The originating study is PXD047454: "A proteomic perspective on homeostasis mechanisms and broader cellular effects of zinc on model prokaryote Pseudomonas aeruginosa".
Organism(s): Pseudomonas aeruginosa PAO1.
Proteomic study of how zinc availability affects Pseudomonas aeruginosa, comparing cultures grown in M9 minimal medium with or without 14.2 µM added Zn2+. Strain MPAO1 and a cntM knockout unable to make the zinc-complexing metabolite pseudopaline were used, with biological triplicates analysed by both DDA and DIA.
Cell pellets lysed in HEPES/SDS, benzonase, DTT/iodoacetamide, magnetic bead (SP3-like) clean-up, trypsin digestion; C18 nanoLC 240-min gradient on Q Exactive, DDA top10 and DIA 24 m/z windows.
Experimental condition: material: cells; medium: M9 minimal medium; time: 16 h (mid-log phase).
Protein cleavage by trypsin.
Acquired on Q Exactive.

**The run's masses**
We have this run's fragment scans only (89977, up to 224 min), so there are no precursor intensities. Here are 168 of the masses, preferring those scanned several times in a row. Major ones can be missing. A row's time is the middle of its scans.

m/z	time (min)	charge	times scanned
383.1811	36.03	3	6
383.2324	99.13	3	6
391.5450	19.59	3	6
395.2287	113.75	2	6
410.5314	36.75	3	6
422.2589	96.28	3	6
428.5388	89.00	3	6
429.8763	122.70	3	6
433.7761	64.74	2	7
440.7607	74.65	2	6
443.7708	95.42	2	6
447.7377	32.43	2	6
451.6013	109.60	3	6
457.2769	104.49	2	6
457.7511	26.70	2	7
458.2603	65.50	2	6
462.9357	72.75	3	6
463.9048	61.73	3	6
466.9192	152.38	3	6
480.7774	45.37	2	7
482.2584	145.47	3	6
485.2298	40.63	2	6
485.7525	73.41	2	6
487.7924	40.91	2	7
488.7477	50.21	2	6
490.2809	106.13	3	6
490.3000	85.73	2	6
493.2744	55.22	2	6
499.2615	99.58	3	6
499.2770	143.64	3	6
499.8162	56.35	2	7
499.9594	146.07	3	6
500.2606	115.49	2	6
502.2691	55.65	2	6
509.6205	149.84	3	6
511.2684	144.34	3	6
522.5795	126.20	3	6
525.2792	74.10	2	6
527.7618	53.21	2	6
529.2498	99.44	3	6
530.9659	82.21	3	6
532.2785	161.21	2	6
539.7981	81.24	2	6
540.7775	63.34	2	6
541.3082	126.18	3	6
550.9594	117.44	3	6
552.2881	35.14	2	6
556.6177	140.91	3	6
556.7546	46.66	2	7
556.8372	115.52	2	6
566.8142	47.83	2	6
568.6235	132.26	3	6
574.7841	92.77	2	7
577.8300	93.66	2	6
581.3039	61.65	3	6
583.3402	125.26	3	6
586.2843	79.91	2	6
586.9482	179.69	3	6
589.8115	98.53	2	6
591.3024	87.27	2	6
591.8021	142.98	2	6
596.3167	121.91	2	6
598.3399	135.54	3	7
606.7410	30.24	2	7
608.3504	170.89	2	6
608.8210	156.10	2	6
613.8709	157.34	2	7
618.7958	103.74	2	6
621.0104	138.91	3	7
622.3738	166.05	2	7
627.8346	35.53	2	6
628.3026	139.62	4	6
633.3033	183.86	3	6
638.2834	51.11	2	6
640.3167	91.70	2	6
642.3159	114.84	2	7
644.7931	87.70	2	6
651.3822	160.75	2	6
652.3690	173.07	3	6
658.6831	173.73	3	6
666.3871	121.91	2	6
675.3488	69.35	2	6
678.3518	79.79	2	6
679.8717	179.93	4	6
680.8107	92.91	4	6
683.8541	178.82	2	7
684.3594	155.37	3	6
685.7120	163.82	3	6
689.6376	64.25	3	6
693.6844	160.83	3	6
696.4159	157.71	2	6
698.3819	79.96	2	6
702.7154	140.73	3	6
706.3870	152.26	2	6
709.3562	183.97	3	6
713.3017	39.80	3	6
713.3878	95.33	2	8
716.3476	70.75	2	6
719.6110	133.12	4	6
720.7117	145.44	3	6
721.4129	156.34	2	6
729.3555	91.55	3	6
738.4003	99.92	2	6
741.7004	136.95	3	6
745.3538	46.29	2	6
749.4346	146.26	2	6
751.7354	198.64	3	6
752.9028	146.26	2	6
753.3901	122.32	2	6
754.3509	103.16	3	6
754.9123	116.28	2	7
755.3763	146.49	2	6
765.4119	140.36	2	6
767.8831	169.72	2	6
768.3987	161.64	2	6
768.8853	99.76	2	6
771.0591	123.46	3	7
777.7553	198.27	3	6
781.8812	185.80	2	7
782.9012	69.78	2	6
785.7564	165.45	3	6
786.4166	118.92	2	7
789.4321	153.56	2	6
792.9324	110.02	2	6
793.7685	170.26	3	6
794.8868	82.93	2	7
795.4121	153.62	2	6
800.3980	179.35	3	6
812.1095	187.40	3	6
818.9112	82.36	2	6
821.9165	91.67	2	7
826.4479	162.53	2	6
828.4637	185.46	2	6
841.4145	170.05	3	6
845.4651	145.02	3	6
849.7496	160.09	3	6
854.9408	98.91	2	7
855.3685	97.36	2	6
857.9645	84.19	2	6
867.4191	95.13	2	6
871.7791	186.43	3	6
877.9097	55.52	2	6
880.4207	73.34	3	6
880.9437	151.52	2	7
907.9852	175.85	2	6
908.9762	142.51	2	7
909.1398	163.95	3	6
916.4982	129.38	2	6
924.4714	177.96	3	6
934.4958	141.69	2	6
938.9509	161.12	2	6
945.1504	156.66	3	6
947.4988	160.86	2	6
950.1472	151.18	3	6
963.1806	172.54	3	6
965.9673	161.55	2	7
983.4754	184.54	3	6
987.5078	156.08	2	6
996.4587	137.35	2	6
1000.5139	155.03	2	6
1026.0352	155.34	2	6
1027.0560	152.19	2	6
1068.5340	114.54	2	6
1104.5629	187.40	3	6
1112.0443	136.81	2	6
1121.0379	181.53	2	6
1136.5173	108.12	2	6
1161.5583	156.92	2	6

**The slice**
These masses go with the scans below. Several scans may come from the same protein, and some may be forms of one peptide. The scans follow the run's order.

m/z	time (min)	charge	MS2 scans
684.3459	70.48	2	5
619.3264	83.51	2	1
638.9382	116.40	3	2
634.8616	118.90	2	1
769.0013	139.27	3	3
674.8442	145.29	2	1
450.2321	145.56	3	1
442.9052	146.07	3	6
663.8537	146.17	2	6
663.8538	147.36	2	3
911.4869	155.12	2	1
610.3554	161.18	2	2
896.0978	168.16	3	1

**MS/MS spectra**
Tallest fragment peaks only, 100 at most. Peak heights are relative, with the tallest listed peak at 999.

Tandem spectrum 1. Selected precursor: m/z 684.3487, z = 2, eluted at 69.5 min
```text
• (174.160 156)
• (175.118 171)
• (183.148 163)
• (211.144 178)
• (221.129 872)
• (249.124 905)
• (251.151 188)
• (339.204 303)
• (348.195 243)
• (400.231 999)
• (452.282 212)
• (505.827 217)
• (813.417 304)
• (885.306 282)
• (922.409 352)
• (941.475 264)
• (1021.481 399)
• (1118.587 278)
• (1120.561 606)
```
ID: DTPIQLQGDPQR
Certainty: 85%
From: histidine kinase (gacS, G3XD98)
Explained peaks:
  175.118 y(1)
  400.231 y(3)
  813.417 y(7)
  941.475 y(8)
  339.204 int. PIQ

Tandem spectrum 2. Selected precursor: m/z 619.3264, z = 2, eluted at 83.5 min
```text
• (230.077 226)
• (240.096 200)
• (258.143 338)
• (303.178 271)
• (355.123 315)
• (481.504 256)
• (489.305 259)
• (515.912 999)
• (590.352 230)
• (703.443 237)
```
ID: QQDYLTTIQK
Certainty: 90%
From: histidine kinase (gacS, G3XD98)
Explained peaks:
  489.305 y(4)
  590.352 y(5)
  703.443 y(6)
  258.143 y(2)-NH3
  240.096 b(2)-NH3
  355.123 b(3)-NH3

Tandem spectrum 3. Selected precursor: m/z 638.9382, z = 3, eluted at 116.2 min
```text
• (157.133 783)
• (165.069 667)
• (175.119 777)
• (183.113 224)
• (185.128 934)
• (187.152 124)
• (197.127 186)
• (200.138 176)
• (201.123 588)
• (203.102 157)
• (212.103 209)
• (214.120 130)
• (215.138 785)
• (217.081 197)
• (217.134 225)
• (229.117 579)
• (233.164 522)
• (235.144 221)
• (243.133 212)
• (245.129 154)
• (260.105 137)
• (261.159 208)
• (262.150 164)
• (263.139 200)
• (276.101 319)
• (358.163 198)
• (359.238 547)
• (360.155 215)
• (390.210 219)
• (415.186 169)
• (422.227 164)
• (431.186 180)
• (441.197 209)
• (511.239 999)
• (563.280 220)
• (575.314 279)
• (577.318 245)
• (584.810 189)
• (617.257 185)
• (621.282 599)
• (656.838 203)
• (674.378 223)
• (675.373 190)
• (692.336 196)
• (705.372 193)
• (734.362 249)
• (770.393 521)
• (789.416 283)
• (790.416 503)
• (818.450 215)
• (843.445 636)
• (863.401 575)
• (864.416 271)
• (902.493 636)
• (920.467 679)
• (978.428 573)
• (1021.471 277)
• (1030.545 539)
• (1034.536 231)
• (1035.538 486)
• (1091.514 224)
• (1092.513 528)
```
ID: LDADMAPFDSC[+57.0215]AQQSMK
Certainty: 90%
From: Probable sugar-binding periplasmic protein (PA3190, Q9HZ48)
Explained peaks:
  692.336 y(6)
  229.117 b(2)
  415.186 b(4)
  617.257 b(6)
  201.123 a(2)
Probably mixed in: ALLDELC[+57.0215]AQSR [z=2] - y(1) 175.119, b(2) 185.128, y(2) 262.150, y(3) 390.210, y(5) 621.282, y(6) 734.362, y(7) 863.401, y(8) 978.428, y(9) 1091.514

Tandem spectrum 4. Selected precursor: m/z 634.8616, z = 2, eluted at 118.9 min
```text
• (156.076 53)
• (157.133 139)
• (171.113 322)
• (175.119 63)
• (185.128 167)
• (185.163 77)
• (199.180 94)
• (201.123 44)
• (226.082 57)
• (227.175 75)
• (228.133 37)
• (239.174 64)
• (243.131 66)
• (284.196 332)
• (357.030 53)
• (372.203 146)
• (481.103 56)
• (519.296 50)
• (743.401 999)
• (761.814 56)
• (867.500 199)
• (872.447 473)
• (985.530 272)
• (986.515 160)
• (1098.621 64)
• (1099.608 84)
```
ID: VALLEPQELTR
Certainty: 99%
From: histidine kinase (gacS, G3XD98)
Explained peaks:
  175.119 y(1)
  743.401 y(6)
  372.203 y(6)^2
  872.447 y(7)
  985.530 y(8)
  1098.621 y(9)
  171.113 b(2)
  284.196 b(3)
  157.133 int. AL-CO
  185.128 int. AL
  199.180 int. LL-CO
  227.175 int. LL
  243.131 int. LE

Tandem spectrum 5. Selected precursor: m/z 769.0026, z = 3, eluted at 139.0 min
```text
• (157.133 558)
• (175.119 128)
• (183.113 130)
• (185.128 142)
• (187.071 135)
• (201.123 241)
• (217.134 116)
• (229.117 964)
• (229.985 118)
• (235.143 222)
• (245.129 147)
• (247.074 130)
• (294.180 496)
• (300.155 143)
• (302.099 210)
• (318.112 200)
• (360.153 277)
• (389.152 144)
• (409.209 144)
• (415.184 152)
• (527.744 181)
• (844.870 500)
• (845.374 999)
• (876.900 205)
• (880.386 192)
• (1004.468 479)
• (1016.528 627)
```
ID: LDADMAPFDSC[+57.0215]AQQSMKDFK
Certainty: 90%
From: Probable sugar-binding periplasmic protein (PA3190, Q9HZ48)
Explained peaks:
  294.180 y(2)
  409.209 y(3)
  844.870 y(14)^2
  880.386 y(15)^2
  229.117 b(2)
  300.155 b(3)
  415.184 b(4)
  201.123 a(2)
  302.099 int. DAD
  318.112 int. ADM
  360.153 int. PFD
  845.374 y(14)^2 M+1

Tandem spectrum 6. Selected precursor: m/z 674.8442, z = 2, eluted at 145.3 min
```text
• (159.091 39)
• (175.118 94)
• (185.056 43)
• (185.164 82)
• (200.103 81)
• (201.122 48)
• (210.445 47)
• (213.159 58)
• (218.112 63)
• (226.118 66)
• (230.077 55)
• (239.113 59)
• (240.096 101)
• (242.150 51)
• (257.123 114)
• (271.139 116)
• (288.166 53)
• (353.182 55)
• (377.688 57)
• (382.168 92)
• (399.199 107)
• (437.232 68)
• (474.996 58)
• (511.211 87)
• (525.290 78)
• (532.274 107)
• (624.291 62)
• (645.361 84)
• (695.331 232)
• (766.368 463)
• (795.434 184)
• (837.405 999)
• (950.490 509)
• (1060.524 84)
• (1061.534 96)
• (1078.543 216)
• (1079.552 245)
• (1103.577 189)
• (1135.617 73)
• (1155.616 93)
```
ID: AAQQLAAAIEAAAQ + a sodium ion in place of a proton (+21.982 Da) (site open)
Certainty: 90%
From: Probable sugar-binding periplasmic protein (PA3190, Q9HZ48)
Explained peaks:
  218.112 y(2)
  511.211 y(5)
  624.291 y(6)
  695.331 y(7)
  766.368 y(8)
  837.405 y(9)
  950.490 y(10)
  1078.543 y(11)
  271.139 b(3)
  399.199 b(4)
  1060.524 b(11)
  200.103 y(2)-H2O
  382.168 b(4)-NH3
  242.150 int. QL
  257.123 int. QQ
  1061.534 b(11) M+1
  1079.552 y(11) M+1

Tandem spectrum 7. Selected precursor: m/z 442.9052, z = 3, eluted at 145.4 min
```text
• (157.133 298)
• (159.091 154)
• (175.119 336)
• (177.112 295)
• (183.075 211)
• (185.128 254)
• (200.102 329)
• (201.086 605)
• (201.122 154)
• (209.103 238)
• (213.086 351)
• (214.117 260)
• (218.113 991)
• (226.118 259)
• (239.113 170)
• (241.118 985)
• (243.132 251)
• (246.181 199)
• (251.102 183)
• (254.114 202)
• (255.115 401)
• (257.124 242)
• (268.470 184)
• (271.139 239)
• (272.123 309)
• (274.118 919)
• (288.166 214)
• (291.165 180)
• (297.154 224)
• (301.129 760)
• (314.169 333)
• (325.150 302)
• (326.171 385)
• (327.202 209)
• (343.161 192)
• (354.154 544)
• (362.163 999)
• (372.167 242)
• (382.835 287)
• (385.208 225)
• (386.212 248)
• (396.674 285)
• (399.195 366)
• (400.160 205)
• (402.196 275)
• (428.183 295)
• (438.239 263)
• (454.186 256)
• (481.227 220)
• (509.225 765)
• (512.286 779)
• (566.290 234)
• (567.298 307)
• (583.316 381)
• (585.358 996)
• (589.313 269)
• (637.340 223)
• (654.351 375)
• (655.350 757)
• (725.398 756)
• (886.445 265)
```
Against scan 6, this peptide measures about 21.98 Da lighter. Shared peaks include scan 6's b(3), b(4) and y(2).
ID: AAQQLAAAIEAAAQ
Certainty: 99%
From: Probable sugar-binding periplasmic protein (PA3190, Q9HZ48)
Explained peaks:
  218.113 y(2)
  271.139 b(3)
  399.195 b(4)
  512.286 b(5)
  583.316 b(6)
  654.351 b(7)
  725.398 b(8)
  200.102 y(2)-H2O
  201.086 y(2)-NH3
  272.123 y(3)-NH3
  343.161 y(4)-NH3
  655.350 y(7)-H2O
  254.114 b(3)-NH3
  566.290 b(6)-NH3
  637.340 b(7)-NH3
  214.117 int. AAA
  314.169 int. AIE
  327.202 int. LAAA
  385.208 int. AAIE

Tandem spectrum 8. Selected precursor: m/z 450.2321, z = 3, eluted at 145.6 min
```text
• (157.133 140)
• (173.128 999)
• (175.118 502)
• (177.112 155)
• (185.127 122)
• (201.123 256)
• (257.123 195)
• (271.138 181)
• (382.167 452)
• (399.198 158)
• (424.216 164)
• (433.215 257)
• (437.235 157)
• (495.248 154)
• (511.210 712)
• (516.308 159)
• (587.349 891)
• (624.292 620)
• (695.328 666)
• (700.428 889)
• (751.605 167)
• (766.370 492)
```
ID: AAQQLAAAIEAAAQ, carrying a sodium ion in place of a proton (+21.982 Da) at an undetermined site
Certainty: 40%
From: Probable sugar-binding periplasmic protein (PA3190, Q9HZ48), if the peptide is right
Explained peaks:
  511.210 y(5)
  624.292 y(6)
  695.328 y(7)
  766.370 y(8)
  271.138 b(3)
  399.198 b(4)
  382.167 b(4)-NH3
  495.248 b(5)-NH3
  157.133 int. LA-CO
  185.127 int. LA
  257.123 int. QQ

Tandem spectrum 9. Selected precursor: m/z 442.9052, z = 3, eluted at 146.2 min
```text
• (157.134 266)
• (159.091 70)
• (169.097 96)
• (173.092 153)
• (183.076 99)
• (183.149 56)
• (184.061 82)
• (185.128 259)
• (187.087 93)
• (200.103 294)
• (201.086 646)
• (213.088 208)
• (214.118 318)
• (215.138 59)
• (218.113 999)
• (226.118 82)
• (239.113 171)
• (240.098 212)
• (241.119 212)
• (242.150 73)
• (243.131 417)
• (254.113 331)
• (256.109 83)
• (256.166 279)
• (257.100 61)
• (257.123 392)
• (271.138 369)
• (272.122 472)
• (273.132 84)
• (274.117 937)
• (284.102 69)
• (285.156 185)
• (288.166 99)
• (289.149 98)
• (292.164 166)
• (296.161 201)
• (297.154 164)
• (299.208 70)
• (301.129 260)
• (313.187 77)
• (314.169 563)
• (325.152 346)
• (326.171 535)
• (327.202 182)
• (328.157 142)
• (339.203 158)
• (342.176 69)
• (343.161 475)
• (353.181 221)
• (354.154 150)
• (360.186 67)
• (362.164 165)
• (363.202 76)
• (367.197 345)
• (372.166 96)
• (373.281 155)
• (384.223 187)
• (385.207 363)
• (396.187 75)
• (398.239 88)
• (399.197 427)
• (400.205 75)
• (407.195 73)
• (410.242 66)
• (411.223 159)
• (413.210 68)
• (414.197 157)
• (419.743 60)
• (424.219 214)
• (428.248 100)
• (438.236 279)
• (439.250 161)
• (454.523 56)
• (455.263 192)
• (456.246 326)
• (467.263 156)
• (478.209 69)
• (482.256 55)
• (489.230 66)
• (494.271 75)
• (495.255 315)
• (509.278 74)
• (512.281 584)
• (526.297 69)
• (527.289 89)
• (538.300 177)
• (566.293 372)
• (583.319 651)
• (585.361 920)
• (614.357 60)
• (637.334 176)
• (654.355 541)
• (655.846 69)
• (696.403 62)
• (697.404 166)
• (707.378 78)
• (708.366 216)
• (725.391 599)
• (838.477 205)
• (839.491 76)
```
Same precursor as scan 7. The peaks in common include scan 7's b(3), b(4), b(5), b(6), b(7), b(8) and y(2).
ID: AAQQLAAAIEAAAQ
Certainty: 99%
From: Probable sugar-binding periplasmic protein (PA3190, Q9HZ48)
Explained peaks:
  218.113 y(2)
  289.149 y(3)
  360.186 y(4)
  489.230 y(5)
  271.138 b(3)
  399.197 b(4)
  512.281 b(5)
  583.319 b(6)
  654.355 b(7)
  725.391 b(8)
  838.477 b(9)
  200.103 y(2)-H2O
  201.086 y(2)-NH3
  272.122 y(3)-NH3
  342.176 y(4)-H2O
  343.161 y(4)-NH3
  254.113 b(3)-NH3
  494.271 b(5)-H2O
  495.255 b(5)-NH3
  566.293 b(6)-NH3
  637.334 b(7)-NH3
  707.378 b(8)-H2O
  708.366 b(8)-NH3
  214.118 int. AAA
  256.166 int. LAA
  296.161 int. AIE-H2O
  313.187 int. QLA
  314.169 int. AIE
  327.202 int. LAAA
  384.223 int. QLAA
  385.207 int. AAIE

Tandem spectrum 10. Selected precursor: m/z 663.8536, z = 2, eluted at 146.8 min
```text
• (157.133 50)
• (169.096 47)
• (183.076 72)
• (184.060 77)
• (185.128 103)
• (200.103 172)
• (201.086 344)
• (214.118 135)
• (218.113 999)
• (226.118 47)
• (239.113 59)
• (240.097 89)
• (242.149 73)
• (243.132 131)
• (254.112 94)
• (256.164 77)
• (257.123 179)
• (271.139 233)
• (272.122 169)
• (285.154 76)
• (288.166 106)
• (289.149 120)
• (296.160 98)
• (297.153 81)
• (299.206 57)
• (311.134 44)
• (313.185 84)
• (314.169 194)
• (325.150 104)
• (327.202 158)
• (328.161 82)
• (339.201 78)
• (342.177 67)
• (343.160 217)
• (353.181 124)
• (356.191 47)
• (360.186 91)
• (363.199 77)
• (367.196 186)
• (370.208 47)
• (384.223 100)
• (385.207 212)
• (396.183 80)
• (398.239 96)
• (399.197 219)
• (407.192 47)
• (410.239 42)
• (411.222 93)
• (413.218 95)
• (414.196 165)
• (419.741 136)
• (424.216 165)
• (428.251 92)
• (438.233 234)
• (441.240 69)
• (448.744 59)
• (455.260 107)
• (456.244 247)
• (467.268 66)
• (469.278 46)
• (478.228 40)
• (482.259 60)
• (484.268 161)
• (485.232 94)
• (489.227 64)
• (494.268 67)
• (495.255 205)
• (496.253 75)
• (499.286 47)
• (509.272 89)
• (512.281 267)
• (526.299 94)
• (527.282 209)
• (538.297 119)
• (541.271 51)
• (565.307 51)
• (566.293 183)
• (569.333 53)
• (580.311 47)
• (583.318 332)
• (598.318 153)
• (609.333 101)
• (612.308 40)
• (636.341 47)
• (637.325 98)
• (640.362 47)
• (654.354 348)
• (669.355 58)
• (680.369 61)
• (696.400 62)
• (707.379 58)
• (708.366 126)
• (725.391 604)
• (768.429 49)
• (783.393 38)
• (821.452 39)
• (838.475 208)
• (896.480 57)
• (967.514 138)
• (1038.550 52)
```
Same neutral mass as scan 7, in a different charge state. The peaks in common include scan 7's b(3), b(4), b(5), b(6), b(7), b(8) and y(2).
ID: AAQQLAAAIEAAAQ
Certainty: 99%
From: Probable sugar-binding periplasmic protein (PA3190, Q9HZ48)
Explained peaks:
  218.113 y(2)
  289.149 y(3)
  360.186 y(4)
  489.227 y(5)
  271.139 b(3)
  399.197 b(4)
  512.281 b(5)
  583.318 b(6)
  654.354 b(7)
  725.391 b(8)
  838.475 b(9)
  967.514 b(10)
  1038.550 b(11)
  200.103 y(2)-H2O
  201.086 y(2)-NH3
  272.122 y(3)-NH3
  342.177 y(4)-H2O
  343.160 y(4)-NH3
  254.112 b(3)-NH3
  494.268 b(5)-H2O
  495.255 b(5)-NH3
  565.307 b(6)-H2O
  566.293 b(6)-NH3
  636.341 b(7)-H2O
  637.325 b(7)-NH3
  707.379 b(8)-H2O
  708.366 b(8)-NH3
  821.452 b(9)-NH3
  157.133 int. LA-CO
  185.128 int. LA
  214.118 int. AAA
  242.149 int. QL
  243.132 int. IE
  256.164 int. LAA
  257.123 int. QQ
  296.160 int. AIE-H2O
  313.185 int. QLA
  314.169 int. AIE
  327.202 int. LAAA
  328.161 int. AQQ
  370.208 int. QQL
  384.223 int. QLAA
  385.207 int. AAIE

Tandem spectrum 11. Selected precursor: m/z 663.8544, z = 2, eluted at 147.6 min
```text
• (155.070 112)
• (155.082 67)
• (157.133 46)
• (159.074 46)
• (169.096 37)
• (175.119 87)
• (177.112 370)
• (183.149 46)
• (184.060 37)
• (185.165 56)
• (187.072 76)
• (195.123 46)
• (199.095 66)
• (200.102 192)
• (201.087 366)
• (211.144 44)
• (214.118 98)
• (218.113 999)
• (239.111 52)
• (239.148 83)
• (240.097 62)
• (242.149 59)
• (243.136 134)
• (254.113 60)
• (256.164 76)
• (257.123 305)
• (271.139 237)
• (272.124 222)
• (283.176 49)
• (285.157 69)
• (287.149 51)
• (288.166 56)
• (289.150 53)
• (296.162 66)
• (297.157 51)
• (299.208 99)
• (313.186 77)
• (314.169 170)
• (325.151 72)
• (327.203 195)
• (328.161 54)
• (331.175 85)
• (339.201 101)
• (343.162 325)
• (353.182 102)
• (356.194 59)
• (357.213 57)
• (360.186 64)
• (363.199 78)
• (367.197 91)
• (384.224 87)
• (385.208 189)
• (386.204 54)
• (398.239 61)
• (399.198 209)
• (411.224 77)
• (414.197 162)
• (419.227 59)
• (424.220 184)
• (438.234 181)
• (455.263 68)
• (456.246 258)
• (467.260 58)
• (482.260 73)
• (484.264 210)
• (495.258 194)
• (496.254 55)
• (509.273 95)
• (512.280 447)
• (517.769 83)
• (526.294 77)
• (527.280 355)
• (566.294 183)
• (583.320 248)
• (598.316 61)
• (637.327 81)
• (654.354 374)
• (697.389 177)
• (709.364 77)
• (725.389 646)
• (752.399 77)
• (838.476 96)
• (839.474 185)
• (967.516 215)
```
Same neutral mass as scan 7, at another charge, but 2 min later. The peaks in common include that scan's b(3), b(4), b(5), b(6), b(7), b(8) and y(2).
ID: AAQQLAAAIEAAAQ
Certainty: 99%
From: Probable sugar-binding periplasmic protein (PA3190, Q9HZ48)
Explained peaks:
  218.113 y(2)
  289.150 y(3)
  360.186 y(4)
  271.139 b(3)
  399.198 b(4)
  512.280 b(5)
  583.320 b(6)
  654.354 b(7)
  725.389 b(8)
  838.476 b(9)
  967.516 b(10)
  200.102 y(2)-H2O
  201.087 y(2)-NH3
  272.124 y(3)-NH3
  343.162 y(4)-NH3
  254.113 b(3)-NH3
  495.258 b(5)-NH3
  566.294 b(6)-NH3
  637.327 b(7)-NH3
  214.118 int. AAA
  242.149 int. QL
  256.164 int. LAA
  257.123 int. QQ
  296.162 int. AIE-H2O
  313.186 int. QLA
  314.169 int. AIE
  327.203 int. LAAA
  328.161 int. AQQ
  384.224 int. QLAA
  385.208 int. AAIE

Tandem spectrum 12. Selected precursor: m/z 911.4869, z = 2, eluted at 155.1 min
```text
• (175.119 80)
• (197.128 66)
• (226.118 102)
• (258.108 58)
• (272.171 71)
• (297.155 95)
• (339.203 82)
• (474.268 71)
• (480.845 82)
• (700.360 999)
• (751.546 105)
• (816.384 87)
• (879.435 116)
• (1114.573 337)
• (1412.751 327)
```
ID: APQLGQLSVLDPEEGLR
Certainty: 90%
From: histidine kinase (gacS, G3XD98)
Explained peaks:
  175.119 y(1)
  474.268 y(4)
  700.360 y(6)
  1114.573 y(10)
  1412.751 y(13)
  297.155 b(3)
  226.118 int. PQ
  339.203 int. PQL

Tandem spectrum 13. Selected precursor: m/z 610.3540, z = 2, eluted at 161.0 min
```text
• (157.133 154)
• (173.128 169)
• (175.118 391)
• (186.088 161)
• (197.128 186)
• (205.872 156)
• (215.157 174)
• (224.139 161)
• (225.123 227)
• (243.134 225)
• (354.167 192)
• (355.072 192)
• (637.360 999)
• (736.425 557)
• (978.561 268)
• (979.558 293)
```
ID: QLELVSLVYR
Certainty: 90%
From: histidine kinase (gacS, G3XD98)
Explained peaks:
  175.118 y(1)
  637.360 y(5)
  736.425 y(6)
  978.561 y(8)
  224.139 b(2)-H2O
  225.123 b(2)-NH3
  354.167 b(3)-NH3
  243.134 int. LE
  979.558 y(8) M+1

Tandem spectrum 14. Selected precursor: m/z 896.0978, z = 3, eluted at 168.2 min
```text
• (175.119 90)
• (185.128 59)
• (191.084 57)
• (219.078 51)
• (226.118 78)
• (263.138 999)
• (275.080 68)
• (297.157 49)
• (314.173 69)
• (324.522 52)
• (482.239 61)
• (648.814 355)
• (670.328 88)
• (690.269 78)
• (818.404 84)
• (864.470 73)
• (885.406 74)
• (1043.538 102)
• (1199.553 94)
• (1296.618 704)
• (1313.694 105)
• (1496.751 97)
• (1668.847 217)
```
ID: no confident match

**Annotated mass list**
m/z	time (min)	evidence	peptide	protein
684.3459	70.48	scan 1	DTPIQLQGDPQR	gacS
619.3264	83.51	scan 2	QQDYLTTIQK	gacS
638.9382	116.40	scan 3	LDADMAPFDSC[+57.0215]AQQSMK	Probable sugar-binding periplasmic protein (Q9HZ48)
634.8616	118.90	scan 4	VALLEPQELTR	gacS
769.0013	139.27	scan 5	LDADMAPFDSC[+57.0215]AQQSMKDFK	Probable sugar-binding periplasmic protein (Q9HZ48)
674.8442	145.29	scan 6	AAQQLAAAIEAAAQ plus a sodium ion in place of a proton (+21.982 Da), site not determined	Probable sugar-binding periplasmic protein (Q9HZ48)
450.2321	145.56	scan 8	AAQQLAAAIEAAAQ with a sodium ion in place of a proton (+21.982 Da); the site is not settled (only a guess)	Probable sugar-binding periplasmic protein (Q9HZ48), if the peptide is right
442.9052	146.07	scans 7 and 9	AAQQLAAAIEAAAQ	Probable sugar-binding periplasmic protein (Q9HZ48)
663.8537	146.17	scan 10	AAQQLAAAIEAAAQ	Probable sugar-binding periplasmic protein (Q9HZ48)
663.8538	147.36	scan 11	AAQQLAAAIEAAAQ	Probable sugar-binding periplasmic protein (Q9HZ48)
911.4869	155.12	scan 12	APQLGQLSVLDPEEGLR	gacS
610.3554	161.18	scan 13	QLELVSLVYR	gacS
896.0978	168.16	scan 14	unknown	-

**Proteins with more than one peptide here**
- Scans 1, 2, 4, 12 and 13: 5 peptides of histidine kinase (gacS, G3XD98). These scans cover residues 318-327, 378-399, 529-539 and 799-815 of its 925 residues.
- Scans 3, 5, 6, 7, 9, 10 and 11: 3 peptides of Probable sugar-binding periplasmic protein (PA3190, Q9HZ48). These scans cover residues 344-363 and 407-420 of its 420 residues. Scan 8 may belong here too.